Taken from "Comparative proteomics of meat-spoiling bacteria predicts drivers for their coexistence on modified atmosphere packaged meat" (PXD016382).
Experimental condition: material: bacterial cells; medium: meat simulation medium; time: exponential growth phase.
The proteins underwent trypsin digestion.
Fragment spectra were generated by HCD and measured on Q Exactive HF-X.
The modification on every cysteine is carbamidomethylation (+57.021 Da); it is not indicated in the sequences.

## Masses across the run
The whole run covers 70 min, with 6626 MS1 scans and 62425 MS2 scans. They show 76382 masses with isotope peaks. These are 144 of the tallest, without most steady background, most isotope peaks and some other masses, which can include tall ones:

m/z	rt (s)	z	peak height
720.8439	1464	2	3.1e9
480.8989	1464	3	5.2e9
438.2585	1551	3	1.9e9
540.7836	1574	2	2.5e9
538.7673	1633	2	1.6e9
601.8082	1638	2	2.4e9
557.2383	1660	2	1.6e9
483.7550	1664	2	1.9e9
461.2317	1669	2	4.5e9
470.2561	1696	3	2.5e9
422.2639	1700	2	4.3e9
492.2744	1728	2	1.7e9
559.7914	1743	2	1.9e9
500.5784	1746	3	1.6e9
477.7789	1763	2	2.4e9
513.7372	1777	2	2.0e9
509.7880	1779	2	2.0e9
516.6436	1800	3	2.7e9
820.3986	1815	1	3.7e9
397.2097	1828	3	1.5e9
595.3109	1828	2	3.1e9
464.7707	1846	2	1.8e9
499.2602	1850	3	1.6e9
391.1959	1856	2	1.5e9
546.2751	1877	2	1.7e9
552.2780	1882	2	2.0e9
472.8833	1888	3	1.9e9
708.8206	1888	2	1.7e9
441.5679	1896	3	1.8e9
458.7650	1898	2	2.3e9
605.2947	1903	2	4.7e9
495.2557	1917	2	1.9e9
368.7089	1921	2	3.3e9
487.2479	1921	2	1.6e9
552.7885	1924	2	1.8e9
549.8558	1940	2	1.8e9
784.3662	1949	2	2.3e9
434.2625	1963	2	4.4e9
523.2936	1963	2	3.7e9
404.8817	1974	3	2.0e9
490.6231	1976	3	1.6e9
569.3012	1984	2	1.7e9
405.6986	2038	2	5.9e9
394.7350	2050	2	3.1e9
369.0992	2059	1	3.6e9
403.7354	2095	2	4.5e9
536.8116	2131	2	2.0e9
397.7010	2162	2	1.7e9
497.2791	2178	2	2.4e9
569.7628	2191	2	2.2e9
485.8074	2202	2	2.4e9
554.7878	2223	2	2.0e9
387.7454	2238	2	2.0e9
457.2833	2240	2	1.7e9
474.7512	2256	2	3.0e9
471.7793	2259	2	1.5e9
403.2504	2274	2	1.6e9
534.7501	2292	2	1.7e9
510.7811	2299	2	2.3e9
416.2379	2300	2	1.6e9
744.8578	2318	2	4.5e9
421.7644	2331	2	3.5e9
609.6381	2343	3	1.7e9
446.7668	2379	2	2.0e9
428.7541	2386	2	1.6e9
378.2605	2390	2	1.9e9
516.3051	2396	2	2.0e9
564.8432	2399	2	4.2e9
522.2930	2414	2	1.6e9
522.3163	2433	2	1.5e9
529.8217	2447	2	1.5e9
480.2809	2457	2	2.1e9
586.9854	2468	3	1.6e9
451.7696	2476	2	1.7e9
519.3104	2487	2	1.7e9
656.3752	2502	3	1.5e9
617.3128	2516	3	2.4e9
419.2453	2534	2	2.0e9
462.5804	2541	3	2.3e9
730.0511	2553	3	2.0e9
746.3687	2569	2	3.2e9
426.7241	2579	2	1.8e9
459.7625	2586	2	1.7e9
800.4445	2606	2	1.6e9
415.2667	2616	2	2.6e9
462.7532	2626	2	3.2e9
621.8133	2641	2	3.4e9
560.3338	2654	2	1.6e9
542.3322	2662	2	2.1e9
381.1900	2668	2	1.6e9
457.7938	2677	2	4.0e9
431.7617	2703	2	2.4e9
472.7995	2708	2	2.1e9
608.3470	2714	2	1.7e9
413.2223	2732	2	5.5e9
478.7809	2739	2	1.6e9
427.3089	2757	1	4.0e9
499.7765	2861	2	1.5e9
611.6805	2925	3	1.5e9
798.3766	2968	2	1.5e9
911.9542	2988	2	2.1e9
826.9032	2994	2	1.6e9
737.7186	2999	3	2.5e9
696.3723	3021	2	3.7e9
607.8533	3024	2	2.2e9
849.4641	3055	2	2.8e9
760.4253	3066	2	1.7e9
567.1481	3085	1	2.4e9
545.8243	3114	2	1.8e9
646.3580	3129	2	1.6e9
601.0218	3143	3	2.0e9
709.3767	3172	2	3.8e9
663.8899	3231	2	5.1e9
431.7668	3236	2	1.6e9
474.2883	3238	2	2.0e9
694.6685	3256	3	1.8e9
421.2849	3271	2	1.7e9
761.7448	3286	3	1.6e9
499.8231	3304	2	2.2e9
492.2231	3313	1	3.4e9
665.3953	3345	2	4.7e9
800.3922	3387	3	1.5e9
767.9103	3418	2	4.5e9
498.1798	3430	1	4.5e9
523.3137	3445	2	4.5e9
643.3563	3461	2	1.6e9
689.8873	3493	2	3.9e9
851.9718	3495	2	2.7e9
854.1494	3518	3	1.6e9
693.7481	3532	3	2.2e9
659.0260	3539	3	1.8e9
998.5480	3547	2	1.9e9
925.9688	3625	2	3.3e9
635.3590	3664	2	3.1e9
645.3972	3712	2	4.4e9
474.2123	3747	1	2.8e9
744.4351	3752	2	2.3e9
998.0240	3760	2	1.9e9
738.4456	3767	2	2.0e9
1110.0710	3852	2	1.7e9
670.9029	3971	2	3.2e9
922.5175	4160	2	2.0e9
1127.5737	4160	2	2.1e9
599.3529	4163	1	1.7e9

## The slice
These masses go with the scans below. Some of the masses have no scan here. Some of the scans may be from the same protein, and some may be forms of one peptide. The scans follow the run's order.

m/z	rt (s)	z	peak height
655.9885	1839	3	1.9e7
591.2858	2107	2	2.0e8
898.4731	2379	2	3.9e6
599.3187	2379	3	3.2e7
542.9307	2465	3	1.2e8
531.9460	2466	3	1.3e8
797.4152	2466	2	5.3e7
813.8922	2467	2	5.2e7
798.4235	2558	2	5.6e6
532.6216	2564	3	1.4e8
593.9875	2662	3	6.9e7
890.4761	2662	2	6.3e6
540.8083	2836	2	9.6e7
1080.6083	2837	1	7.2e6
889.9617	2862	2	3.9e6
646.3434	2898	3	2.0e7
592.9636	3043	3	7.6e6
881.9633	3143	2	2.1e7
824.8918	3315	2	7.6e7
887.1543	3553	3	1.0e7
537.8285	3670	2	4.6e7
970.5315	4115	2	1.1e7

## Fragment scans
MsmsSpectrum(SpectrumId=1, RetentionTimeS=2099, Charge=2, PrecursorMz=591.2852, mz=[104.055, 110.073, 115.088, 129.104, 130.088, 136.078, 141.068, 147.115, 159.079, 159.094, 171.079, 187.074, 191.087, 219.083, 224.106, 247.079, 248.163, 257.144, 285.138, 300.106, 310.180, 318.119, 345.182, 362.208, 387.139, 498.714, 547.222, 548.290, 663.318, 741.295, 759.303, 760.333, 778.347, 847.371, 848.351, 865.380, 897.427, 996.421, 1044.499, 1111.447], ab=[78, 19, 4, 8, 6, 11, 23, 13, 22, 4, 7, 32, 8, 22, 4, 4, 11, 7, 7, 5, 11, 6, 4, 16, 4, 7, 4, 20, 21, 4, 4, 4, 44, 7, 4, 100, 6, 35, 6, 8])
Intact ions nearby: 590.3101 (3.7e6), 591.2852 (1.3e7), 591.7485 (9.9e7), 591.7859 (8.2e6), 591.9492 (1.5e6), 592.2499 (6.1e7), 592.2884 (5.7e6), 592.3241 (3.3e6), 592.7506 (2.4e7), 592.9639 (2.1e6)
Peak labels: 110.073 is imm H | 147.115 is y1 | 310.180 is y2 | 136.078 is imm Y | 129.104 is y1-H2O | 285.138 is b2 | 257.144 is a2 | 1044.499 is y8 | 130.088 is y1-NH3 | 897.427 is y7 | 759.303 is b6 | 741.295 is b6-H2O
Candidate: HFDEETIYK
Est. probability: 0.99
Alternatives: none
Apparently also in the isolation window: ADMSDDWNTK, 2+, precursor 591.75. Ions: 187.074 is b2 | 248.163 is y2 | 362.208 is y3 | 548.290 is y4 | 663.318 is y5 | 778.347 is y6 | 865.380 is y7 | 996.421 is y8 | 1111.447 is y9

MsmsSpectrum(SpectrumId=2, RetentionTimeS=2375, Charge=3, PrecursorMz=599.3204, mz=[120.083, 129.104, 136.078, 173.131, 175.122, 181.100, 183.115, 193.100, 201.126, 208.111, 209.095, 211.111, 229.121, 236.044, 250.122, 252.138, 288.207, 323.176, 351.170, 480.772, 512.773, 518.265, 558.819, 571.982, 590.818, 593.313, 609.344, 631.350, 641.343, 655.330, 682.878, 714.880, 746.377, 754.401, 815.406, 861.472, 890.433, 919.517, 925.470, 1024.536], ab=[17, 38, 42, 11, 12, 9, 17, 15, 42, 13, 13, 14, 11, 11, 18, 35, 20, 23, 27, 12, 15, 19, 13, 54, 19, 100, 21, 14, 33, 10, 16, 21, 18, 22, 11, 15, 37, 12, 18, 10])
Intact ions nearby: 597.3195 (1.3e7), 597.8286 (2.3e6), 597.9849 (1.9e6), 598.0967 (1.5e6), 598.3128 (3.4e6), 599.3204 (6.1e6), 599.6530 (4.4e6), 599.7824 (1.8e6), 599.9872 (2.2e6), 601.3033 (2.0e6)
Peak labels: 593.313 is y5 | 136.078 is imm Y | 641.343 is y12++ | 351.170 is b4-NH3 | 754.401 is b8-H2O | 714.880 is y13++ | 609.344 is y12-CH4SO++ | 590.818 is y11++ | 925.470 is y8 | 120.083 is imm F | 682.878 is y13-CH4SO++ | 512.773 is y9++ | 861.472 is y8-CH4SO | 209.095 is b2-NH3 | 208.111 is b2-H2O | 558.819 is y11-CH4SO++ | 175.122 is y1 | 480.772 is y9-CH4SO++ | 655.330 is b7-H2O | 1024.536 is y9
Candidate: QPAAFTGVVGM[+15.9949]KPTYGR
Est. probability: 0.90
Alternatives: none

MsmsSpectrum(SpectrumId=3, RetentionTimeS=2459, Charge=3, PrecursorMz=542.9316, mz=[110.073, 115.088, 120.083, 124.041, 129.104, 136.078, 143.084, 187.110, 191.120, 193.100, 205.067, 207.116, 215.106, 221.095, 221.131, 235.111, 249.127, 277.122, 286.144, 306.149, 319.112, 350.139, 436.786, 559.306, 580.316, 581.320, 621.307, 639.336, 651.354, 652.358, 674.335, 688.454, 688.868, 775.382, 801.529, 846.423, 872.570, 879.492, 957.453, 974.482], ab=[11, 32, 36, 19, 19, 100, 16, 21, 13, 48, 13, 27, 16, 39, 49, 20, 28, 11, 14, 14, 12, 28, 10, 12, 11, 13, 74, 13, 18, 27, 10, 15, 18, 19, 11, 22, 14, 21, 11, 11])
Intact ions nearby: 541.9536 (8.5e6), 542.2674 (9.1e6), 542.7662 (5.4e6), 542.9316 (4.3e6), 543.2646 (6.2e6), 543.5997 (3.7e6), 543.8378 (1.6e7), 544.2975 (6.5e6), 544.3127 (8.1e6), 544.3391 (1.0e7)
Peak labels: 136.078 is imm Y | 120.083 is imm F | 115.088 is a2 | 846.423 is y7 | 775.382 is y6 | 129.104 is y1-H2O | 143.084 is b2 | 306.149 is b3 | 559.306 is y4 | 110.073 is imm H | 974.482 is y8 | 957.453 is y8-NH3 | 674.335 is y5
Candidate: AAYAFEQATDFHQK
Est. probability: 0.99
Alternatives: none

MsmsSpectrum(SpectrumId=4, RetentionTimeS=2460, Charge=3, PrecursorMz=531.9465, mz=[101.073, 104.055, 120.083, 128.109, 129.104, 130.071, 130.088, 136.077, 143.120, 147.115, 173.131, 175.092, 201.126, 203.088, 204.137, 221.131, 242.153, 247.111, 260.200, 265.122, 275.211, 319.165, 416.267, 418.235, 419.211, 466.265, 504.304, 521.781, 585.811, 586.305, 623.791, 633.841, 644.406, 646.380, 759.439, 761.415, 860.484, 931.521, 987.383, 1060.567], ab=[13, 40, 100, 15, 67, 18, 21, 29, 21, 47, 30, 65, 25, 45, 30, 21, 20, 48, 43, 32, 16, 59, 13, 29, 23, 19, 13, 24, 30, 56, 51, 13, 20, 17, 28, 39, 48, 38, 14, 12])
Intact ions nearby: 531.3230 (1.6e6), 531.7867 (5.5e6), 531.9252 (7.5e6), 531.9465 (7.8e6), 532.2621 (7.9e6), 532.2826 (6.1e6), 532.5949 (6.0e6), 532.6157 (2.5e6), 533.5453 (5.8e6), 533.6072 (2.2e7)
Peak labels: 129.104 is y1-H2O | 586.305 is y10-NH3++ | 147.115 is y1 | 761.415 is y6 | 931.521 is y8 | 265.122 is a2 | 585.811 is y10-H2O++ | 136.077 is imm Y | 521.781 is y9-H2O++ | 130.088 is y1-NH3 | 466.265 is y8++ | 646.380 is y5 | 275.211 is y2 | 101.073 is imm Q | 1060.567 is y9
Candidate: EYLQEGIDEEIKK
Est. probability: 0.99
Alternatives: none

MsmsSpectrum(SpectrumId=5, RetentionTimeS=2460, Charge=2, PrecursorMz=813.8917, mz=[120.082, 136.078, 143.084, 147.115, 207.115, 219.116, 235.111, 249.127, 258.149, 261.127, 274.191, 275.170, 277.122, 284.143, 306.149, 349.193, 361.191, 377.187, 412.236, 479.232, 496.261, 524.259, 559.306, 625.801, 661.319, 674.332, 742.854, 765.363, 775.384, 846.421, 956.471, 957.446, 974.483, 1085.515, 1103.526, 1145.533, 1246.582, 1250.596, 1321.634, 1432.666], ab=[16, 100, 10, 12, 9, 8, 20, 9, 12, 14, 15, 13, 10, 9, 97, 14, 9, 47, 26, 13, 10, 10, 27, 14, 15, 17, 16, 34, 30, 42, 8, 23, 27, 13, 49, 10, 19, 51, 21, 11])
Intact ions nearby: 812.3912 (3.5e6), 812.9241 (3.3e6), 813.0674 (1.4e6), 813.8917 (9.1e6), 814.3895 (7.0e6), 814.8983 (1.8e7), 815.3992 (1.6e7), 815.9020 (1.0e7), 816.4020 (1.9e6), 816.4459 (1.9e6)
The same neutral mass as scan 3, at another charge and at about the same time. The peaks in common include scan 3's b2, b3, y4, y5, y6, y7 and y8.
Peak labels: 136.078 is imm Y | 306.149 is b3 | 1250.596 is y10 | 1103.526 is y9 | 377.187 is b4 | 846.421 is y7 | 775.384 is y6 | 559.306 is y4 | 974.483 is y8 | 412.236 is y3 | 957.446 is y8-NH3 | 1321.634 is y11 | 235.111 is internal AY | 674.332 is y5 | 120.082 is imm F | 742.854 is y12++ | 661.319 is y11++ | 625.801 is y10++ | 349.193 is a4 | 1085.515 is y9-H2O | 479.232 is y8-NH3++ | 258.149 is y2-NH3 | 147.115 is y1 | 524.259 is b5 | 496.261 is a5 | 277.122 is internal FE | 143.084 is b2 | 207.115 is internal AY-CO | 249.127 is internal FE-CO | 219.116 is internal AF | 956.471 is y8-H2O
Candidate: AAYAFEQATDFHQK
Est. probability: 0.99
Alternatives: none

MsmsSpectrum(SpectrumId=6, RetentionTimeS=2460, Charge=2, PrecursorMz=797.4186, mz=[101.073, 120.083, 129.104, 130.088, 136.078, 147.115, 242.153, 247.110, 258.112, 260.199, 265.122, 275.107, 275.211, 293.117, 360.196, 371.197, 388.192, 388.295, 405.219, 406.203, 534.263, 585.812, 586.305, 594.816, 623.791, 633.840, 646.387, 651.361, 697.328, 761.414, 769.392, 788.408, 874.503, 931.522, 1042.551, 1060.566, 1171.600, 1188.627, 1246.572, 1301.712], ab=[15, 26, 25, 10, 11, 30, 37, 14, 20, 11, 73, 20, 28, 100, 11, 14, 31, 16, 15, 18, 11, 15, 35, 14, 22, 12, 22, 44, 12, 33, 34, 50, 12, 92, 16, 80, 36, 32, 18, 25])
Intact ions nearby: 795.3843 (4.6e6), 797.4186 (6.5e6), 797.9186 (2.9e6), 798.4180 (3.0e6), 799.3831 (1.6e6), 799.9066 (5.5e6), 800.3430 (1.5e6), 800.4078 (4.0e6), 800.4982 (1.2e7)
The same neutral mass as scan 4, at another charge and at about the same time. The peaks in common include that scan's y1, y2, y5, y6, y8 and y9.
Peak labels: 293.117 is b2 | 931.522 is y8 | 1060.566 is y9 | 265.122 is a2 | 788.408 is precursor-H2O++ | 651.361 is y11++ | 242.153 is internal LQ | 1171.600 is y10-NH3 | 586.305 is y10-NH3++ | 761.414 is y6 | 1188.627 is y10 | 388.192 is b3-H2O | 147.115 is y1 | 275.211 is y2 | 129.104 is y1-H2O | 1301.712 is y11 | 646.387 is y5 | 258.112 is internal QE | 275.107 is b2-H2O | 406.203 is b3 | 1042.551 is y9-H2O | 388.295 is y3 | 585.812 is y10-H2O++ | 405.219 is internal YLQ | 101.073 is imm Q | 594.816 is y10++ | 371.197 is internal LQE | 874.503 is y7 | 534.263 is b4 | 136.078 is imm Y | 130.088 is y1-NH3
Candidate: EYLQEGIDEEIKK
Est. probability: 0.99
Alternatives: none

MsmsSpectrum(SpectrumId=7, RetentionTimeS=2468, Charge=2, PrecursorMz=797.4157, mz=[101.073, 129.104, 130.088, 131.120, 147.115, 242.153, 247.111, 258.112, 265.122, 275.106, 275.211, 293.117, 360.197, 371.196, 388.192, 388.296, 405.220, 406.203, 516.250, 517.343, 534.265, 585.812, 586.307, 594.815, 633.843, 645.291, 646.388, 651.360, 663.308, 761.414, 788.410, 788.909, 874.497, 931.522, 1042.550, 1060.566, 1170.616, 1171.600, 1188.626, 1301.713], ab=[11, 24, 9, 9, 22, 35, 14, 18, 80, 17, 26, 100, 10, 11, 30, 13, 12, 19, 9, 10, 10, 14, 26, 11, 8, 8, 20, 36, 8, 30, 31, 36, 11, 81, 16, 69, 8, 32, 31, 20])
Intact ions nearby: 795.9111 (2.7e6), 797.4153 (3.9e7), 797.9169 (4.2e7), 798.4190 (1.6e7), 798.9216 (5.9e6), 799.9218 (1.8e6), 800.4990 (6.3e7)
The same neutral mass as scan 4, in a different charge state and at about the same time. The peaks in common include that scan's y1, y2, y5, y6, y8 and y9.
Peak labels: 293.117 is b2 | 931.522 is y8 | 265.122 is a2 | 1060.566 is y9 | 788.909 is precursor-H2O++ M+1 | 651.360 is y11++ | 242.153 is internal LQ | 1171.600 is y10-NH3 | 788.410 is precursor-H2O++ | 1188.626 is y10 | 388.192 is b3-H2O | 761.414 is y6 | 275.211 is y2 | 586.307 is y10-NH3++ | 129.104 is y1-H2O | 147.115 is y1 | 1301.713 is y11 | 646.388 is y5 | 406.203 is b3 | 258.112 is internal QE | 275.106 is b2-H2O | 1042.550 is y9-H2O | 585.812 is y10-H2O++ | 388.296 is y3 | 405.220 is internal YLQ | 371.196 is internal LQE | 101.073 is imm Q | 874.497 is y7 | 594.815 is y10++ | 534.265 is b4 | 517.343 is y4 | 516.250 is b4-H2O | 130.088 is y1-NH3 | 645.291 is b5-H2O | 1170.616 is y10-H2O | 663.308 is b5
Candidate: EYLQEGIDEEIKK
Est. probability: 0.99
Alternatives: none

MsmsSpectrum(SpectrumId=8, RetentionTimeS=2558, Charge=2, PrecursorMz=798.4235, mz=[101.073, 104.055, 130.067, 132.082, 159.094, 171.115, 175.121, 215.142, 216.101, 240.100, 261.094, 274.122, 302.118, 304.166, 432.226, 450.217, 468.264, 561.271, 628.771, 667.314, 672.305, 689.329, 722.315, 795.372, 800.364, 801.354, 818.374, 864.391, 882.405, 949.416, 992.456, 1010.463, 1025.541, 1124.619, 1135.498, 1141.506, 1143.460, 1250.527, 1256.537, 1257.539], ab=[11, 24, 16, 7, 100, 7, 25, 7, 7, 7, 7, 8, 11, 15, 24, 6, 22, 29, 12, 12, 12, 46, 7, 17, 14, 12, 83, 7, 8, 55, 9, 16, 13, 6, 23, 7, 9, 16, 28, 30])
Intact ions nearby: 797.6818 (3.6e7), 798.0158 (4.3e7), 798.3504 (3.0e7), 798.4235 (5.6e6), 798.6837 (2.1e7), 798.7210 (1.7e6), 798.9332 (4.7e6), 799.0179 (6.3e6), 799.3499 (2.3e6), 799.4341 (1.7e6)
Peak labels: 468.264 is y4 | 1025.541 is y9 | 215.142 is a2
Candidate: ELGATVEEVSLPHSK
Est. probability: 0.60
Alternatives: none

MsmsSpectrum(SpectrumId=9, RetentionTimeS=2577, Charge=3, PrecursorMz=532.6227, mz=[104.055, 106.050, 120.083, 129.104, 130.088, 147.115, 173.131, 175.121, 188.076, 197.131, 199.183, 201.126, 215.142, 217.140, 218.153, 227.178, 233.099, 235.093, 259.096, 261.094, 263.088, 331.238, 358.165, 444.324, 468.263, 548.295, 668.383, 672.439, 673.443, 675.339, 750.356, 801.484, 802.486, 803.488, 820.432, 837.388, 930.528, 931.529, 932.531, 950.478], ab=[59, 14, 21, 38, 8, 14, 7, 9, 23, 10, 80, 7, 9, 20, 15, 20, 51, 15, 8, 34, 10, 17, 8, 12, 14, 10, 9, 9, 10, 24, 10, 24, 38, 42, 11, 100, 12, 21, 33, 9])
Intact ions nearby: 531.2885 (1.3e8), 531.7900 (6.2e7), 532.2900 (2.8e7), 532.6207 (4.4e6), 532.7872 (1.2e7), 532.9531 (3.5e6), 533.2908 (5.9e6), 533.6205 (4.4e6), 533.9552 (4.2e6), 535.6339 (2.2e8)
Peak labels: 468.263 is y4 | 147.115 is y1 | 668.383 is y6 | 215.142 is a2 | 130.088 is y1-NH3
Candidate: ELGATVEEVSLPHSK
Est. probability: 0.60
Alternatives: none

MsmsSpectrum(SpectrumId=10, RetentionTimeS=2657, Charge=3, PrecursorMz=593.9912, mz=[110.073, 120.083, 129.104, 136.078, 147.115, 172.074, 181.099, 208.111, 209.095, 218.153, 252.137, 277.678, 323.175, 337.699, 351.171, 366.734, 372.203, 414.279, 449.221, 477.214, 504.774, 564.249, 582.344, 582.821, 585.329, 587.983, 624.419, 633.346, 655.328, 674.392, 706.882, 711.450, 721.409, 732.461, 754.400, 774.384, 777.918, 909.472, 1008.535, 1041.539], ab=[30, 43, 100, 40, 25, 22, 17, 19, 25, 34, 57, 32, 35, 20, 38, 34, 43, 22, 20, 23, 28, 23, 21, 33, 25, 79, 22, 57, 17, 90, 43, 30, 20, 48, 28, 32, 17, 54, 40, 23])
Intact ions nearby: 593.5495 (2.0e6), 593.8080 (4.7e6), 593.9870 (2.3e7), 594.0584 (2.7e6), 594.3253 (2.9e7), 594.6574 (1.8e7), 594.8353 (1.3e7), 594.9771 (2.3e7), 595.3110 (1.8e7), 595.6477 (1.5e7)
Compared with scan 2, the neutral mass is about 15.99 Da lighter. Shifted by that mass, divided by the ion's charge: that scan's y8 to 909.472, y9 to 1008.535, y9++ to 504.774, y11++ to 582.821, y12++ to 633.346.
Peak labels: 587.983 is precursor-H2O+++ | 633.346 is y12++ | 909.472 is y8 | 706.882 is y13++ | 120.083 is imm F | 136.078 is imm Y | 1008.535 is y9 | 351.171 is b4-NH3 | 582.821 is y11++ | 754.400 is b8-H2O | 504.774 is y9++ | 209.095 is b2-NH3 | 1041.539 is b11-H2O | 721.409 is y6 | 208.111 is b2-H2O | 777.918 is y15++ | 655.328 is b7-H2O
Candidate: QPAAFTGVVGMKPTYGR
Est. probability: 0.90
Alternatives: none

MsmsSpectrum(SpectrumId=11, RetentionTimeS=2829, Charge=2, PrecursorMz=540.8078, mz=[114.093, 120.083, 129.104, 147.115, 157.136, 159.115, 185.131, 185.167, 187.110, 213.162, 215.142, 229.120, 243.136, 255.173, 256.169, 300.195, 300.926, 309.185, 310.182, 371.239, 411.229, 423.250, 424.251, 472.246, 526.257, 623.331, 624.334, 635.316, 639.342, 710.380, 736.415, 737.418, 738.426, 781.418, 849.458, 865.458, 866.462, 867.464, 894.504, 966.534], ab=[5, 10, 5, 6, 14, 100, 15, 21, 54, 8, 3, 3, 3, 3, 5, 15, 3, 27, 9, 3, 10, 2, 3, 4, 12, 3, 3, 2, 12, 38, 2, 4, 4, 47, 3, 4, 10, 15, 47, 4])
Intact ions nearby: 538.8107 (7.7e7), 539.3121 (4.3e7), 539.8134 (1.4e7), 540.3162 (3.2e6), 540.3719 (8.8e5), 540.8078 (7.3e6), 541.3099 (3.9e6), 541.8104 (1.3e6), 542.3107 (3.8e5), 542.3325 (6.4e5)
Peak labels: 159.115 is a2 | 187.110 is b2 | 781.418 is y7 | 894.504 is y8 | 710.380 is y6 | 185.167 is internal VL-CO | 300.195 is b3 | 185.131 is internal LA | 157.136 is internal LA-CO | 526.257 is y4 | 639.342 is y5 | 411.229 is y3 | 310.182 is y2 | 213.162 is internal VL | 147.115 is y1 | 256.169 is internal LAA | 129.104 is y1-H2O | 229.120 is internal ID
Candidate: SVLAAIDTYK
Est. probability: 0.99
Alternatives: none

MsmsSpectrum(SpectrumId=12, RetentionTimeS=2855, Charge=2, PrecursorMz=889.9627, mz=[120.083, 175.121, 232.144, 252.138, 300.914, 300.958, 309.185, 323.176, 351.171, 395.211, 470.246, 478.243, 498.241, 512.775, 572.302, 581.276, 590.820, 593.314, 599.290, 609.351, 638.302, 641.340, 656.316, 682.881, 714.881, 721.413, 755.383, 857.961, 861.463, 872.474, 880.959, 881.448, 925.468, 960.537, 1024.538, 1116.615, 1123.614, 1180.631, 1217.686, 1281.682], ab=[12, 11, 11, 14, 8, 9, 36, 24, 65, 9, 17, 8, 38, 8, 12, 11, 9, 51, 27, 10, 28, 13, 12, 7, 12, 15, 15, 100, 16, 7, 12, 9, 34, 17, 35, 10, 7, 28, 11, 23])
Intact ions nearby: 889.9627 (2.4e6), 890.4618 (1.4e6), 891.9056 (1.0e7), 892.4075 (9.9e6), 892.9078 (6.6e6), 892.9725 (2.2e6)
Against scan 2, the neutral mass is about 17.03 Da lighter. The peaks in common include that scan's y1, y5, y8, y9, y9++, y11++, y12++ and y13++.
Peak labels: 857.961 is precursor-CH4SO++ | 351.171 is b4 | 593.314 is y5 | 498.241 is b5 | 1024.538 is y9 | 925.468 is y8 | 638.302 is b7-H2O | 1180.631 is y11 | 599.290 is b6 | 323.176 is a4 | 1281.682 is y12 | 470.246 is a5 | 960.537 is y9-CH4SO | 755.383 is b8 | 721.413 is y6 | 252.138 is a3 | 641.340 is y12++ | 880.959 is precursor-H2O++ | 714.881 is y13++ | 656.316 is b7 | 120.083 is imm F | 581.276 is b6-H2O | 175.121 is y1 | 1217.686 is y12-CH4SO | 232.144 is y2 | 881.448 is precursor-NH3++ | 395.211 is y3 | 590.820 is y11++ | 512.775 is y9++ | 478.243 is y4-H2O | 1123.614 is y10 | 682.881 is y13-CH4SO++
Candidate: [-17.0265]-QPAAFTGVVGM[+15.9949]KPTYGR
Est. probability: 0.99
Alternatives: none

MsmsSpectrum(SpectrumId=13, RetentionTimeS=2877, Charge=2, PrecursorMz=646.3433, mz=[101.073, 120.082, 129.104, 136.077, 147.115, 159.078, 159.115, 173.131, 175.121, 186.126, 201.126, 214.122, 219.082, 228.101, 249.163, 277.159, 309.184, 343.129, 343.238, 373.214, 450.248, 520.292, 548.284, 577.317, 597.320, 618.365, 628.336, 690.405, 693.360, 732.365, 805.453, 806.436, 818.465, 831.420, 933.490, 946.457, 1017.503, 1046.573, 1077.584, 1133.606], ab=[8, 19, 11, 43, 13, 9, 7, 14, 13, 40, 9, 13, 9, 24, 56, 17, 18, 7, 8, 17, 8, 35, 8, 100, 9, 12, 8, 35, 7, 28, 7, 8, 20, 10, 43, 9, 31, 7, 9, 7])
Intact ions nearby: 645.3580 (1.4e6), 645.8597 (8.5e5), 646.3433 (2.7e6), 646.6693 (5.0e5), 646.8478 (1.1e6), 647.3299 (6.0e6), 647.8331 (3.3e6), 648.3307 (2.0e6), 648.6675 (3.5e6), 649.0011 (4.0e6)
Peak labels: 577.317 is y5 | 933.490 is y8 | 520.292 is y4 | 690.405 is y6 | 228.101 is b3-H2O | 818.465 is y7 | 120.082 is imm F | 173.131 is internal SL-CO | 175.121 is y1 | 159.078 is b2 | 201.126 is internal SL | 101.073 is imm Q | 1046.573 is y9 | 1133.606 is y10
Candidate: ASSLDQIGPFTR
Est. probability: 0.99
Alternatives: none

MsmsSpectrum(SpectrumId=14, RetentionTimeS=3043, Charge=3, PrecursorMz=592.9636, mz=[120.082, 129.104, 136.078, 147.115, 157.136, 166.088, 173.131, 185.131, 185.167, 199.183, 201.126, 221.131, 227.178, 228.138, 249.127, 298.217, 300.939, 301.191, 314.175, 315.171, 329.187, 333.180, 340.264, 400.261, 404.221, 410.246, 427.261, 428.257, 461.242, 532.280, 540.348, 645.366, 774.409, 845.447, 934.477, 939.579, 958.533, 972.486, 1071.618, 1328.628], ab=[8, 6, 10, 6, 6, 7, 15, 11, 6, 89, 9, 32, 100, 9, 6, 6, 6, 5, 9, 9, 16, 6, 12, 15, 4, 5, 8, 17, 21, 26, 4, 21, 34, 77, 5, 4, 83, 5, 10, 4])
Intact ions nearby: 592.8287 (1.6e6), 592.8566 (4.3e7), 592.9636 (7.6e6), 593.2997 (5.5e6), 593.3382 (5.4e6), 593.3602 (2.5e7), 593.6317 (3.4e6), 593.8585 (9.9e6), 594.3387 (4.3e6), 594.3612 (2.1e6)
Peak labels: 221.131 is a2 | 136.078 is imm Y | 120.082 is imm F | 249.127 is b2 | 129.104 is y1-H2O | 147.115 is y1 | 934.477 is y7 | 1328.628 is y11
Candidate: TFSLSSGYYDAYFKK
Est. probability: 0.45
Alternatives: none

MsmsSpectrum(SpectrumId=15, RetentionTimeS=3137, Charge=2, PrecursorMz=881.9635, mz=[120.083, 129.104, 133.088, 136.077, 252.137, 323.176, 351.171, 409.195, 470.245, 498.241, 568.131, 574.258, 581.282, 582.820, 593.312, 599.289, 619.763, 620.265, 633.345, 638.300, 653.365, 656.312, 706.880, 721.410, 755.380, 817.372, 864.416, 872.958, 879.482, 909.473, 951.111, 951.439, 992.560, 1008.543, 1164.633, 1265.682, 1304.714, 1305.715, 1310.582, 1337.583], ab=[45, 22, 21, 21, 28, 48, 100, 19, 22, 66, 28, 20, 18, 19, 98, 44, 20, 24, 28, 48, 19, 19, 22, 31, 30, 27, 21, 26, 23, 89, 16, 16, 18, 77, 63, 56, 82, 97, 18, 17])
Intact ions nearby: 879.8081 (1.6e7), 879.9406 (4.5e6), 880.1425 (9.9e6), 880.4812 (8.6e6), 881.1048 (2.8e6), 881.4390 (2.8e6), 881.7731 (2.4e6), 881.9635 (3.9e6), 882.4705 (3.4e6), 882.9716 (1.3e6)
Against scan 12, this peptide measures about 16.00 Da lighter. Recurring here: that scan's b4, b5, b6, b7, b8, y5 and y6. Shifted by that mass, divided by the ion's charge: scan 12's y8 to 909.473, y9 to 1008.543, y11 to 1164.633, y11++ to 582.820, y12 to 1265.682.
Peak labels: 351.171 is b4 | 593.312 is y5 | 909.473 is y8 | 1008.543 is y9 | 498.241 is b5 | 1164.633 is y11 | 1265.682 is y12 | 638.300 is b7-H2O | 323.176 is a4 | 120.083 is imm F | 599.289 is b6 | 721.410 is y6 | 755.380 is b8 | 633.345 is y12++ | 252.137 is a3 | 872.958 is precursor-H2O++ | 706.880 is y13++ | 470.245 is a5 | 136.077 is imm Y | 656.312 is b7 | 582.820 is y11++ | 581.282 is b6-H2O
Candidate: [-17.0265]-QPAAFTGVVGMKPTYGR
Est. probability: 0.99
Alternatives: none
Apparently also in the isolation window: RSEMANQFNCVPSQINYVINTR, 3+, precursor 881.11. Ions: 817.372 is b7 | 879.482 is y7 | 992.560 is y8 | 1304.714 is y11 | 1337.583 is b11

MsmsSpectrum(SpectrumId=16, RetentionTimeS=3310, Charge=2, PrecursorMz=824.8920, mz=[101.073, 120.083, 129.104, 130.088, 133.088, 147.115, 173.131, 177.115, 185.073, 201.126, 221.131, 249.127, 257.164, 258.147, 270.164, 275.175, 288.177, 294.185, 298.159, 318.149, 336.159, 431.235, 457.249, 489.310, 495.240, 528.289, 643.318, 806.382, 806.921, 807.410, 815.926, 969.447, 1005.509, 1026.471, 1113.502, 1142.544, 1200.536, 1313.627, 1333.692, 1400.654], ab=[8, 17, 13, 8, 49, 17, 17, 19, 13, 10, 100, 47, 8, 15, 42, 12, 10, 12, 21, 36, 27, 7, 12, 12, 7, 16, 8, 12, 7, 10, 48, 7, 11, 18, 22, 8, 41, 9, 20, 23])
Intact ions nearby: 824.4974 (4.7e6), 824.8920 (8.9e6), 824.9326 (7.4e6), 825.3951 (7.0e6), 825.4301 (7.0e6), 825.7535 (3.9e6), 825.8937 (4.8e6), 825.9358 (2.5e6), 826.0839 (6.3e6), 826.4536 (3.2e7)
Peak labels: 221.131 is a2 | 249.127 is b2 | 1200.536 is y10 | 318.149 is b3-H2O | 336.159 is b3 | 1400.654 is y12 | 1113.502 is y9 | 1026.471 is y8 | 173.131 is internal SL-CO | 120.083 is imm F | 147.115 is y1 | 528.289 is y4 | 129.104 is y1-H2O | 294.185 is y2 | 806.382 is y6 | 457.249 is y3 | 201.126 is internal SL | 1313.627 is y11 | 643.318 is y5 | 130.088 is y1-NH3 | 431.235 is b4-H2O | 969.447 is y7
Candidate: TFSLSSGYYDAYFK
Est. probability: 0.99
Alternatives: none

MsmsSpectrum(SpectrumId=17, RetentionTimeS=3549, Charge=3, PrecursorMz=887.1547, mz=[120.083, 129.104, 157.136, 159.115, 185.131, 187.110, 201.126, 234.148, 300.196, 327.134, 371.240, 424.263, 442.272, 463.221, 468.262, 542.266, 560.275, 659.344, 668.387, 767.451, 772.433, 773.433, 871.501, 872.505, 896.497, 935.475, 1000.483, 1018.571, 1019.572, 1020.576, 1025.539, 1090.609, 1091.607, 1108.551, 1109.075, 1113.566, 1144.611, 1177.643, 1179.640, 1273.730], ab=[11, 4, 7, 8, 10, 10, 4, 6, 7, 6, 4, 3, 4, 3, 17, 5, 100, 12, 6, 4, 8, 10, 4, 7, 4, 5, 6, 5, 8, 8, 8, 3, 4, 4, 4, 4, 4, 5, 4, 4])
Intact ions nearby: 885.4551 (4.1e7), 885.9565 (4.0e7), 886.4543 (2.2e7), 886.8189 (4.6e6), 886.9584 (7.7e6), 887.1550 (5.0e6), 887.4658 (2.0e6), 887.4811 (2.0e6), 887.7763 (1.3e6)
Peak labels: 468.262 is y4 | 187.110 is b2 | 1025.539 is y9 | 159.115 is a2 | 300.196 is b3 | 668.387 is y6 | 234.148 is y2 | 129.104 is y1-H2O | 442.272 is b5 | 896.497 is y8 | 767.451 is y7 | 424.263 is b5-H2O
Candidate: SVLAAIDTYKELGATVEEVSLPHSK at M+2
Est. probability: 0.90
Alternatives: none

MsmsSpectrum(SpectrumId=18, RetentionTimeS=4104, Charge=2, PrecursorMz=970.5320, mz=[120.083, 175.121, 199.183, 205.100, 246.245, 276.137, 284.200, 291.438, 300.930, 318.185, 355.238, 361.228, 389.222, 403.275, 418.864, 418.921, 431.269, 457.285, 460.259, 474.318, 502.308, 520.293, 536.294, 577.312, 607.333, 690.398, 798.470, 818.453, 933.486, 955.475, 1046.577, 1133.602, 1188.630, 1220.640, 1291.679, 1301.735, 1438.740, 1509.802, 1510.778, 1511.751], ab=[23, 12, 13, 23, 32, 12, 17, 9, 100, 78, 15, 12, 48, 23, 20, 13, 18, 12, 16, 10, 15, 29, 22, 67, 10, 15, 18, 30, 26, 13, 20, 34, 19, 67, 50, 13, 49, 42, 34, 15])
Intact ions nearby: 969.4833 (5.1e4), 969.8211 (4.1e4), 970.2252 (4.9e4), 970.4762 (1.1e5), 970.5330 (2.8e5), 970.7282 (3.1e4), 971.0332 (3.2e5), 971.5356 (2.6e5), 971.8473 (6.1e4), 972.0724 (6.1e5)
Relative to scan 13, this peptide measures about 648.38 Da heavier. The peaks in common include that scan's y1, y4, y5, y6, y7, y8, y9 and y10.
Peak labels: 318.185 is b3 | 577.312 is y5 | 1220.640 is y11 | 1291.679 is y12 | 1438.740 is y13 | 1509.802 is y14 | 1133.602 is y10 | 818.453 is y7 | 520.293 is y4 | 933.486 is y8 | 403.275 is a4 | 205.100 is b2 | 120.083 is imm F | 1046.577 is y9 | 431.269 is b4 | 284.200 is internal GLI | 502.308 is b5 | 355.238 is internal GLIA | 690.398 is y6 | 175.121 is y1
Candidate: FGLIAFASSLDQIGPFTR
Est. probability: 0.99
Alternatives: none

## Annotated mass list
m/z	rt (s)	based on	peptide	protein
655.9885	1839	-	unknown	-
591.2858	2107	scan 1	HFDEETIYK	gatA
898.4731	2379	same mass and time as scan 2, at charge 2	QPAAFTGVVGM[+15.9949]KPTYGR	gatA
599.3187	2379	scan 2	QPAAFTGVVGM[+15.9949]KPTYGR	gatA
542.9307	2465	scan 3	AAYAFEQATDFHQK	gatA
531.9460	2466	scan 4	EYLQEGIDEEIKK	gatA
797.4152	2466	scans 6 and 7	EYLQEGIDEEIKK	gatA
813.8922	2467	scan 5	AAYAFEQATDFHQK	gatA
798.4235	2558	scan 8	ELGATVEEVSLPHSK (uncertain)	gatA, if the peptide is right
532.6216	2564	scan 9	ELGATVEEVSLPHSK (uncertain)	gatA, if the peptide is right
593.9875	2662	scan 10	QPAAFTGVVGMKPTYGR	gatA
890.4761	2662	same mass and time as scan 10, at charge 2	QPAAFTGVVGMKPTYGR	gatA
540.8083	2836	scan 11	SVLAAIDTYK	gatA
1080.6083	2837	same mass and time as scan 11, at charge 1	SVLAAIDTYK	gatA
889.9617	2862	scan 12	[-17.0265]-QPAAFTGVVGM[+15.9949]KPTYGR	gatA
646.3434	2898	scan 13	ASSLDQIGPFTR	gatA
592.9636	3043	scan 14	TFSLSSGYYDAYFKK (only a guess)	gatA, if the peptide is right
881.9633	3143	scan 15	[-17.0265]-QPAAFTGVVGMKPTYGR	gatA
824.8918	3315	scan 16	TFSLSSGYYDAYFK	gatA
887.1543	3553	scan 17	SVLAAIDTYKELGATVEEVSLPHSK at M+2	gatA
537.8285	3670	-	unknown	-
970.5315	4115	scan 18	FGLIAFASSLDQIGPFTR	gatA

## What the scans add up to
- Scans 1, 2, 3, 4, 5, 6, 7, 10, 11, 12, 13, 15, 16, 17 and 18: 9 peptides of Glutamyl-tRNA(Gln) amidotransferase subunit A (gatA, A0AAW9K2H9). These scans cover residues 179-195, 199-216, 264-301, 361-374 and 458-480 of its 484 residues. Scans 8, 9 and 14 may belong here too.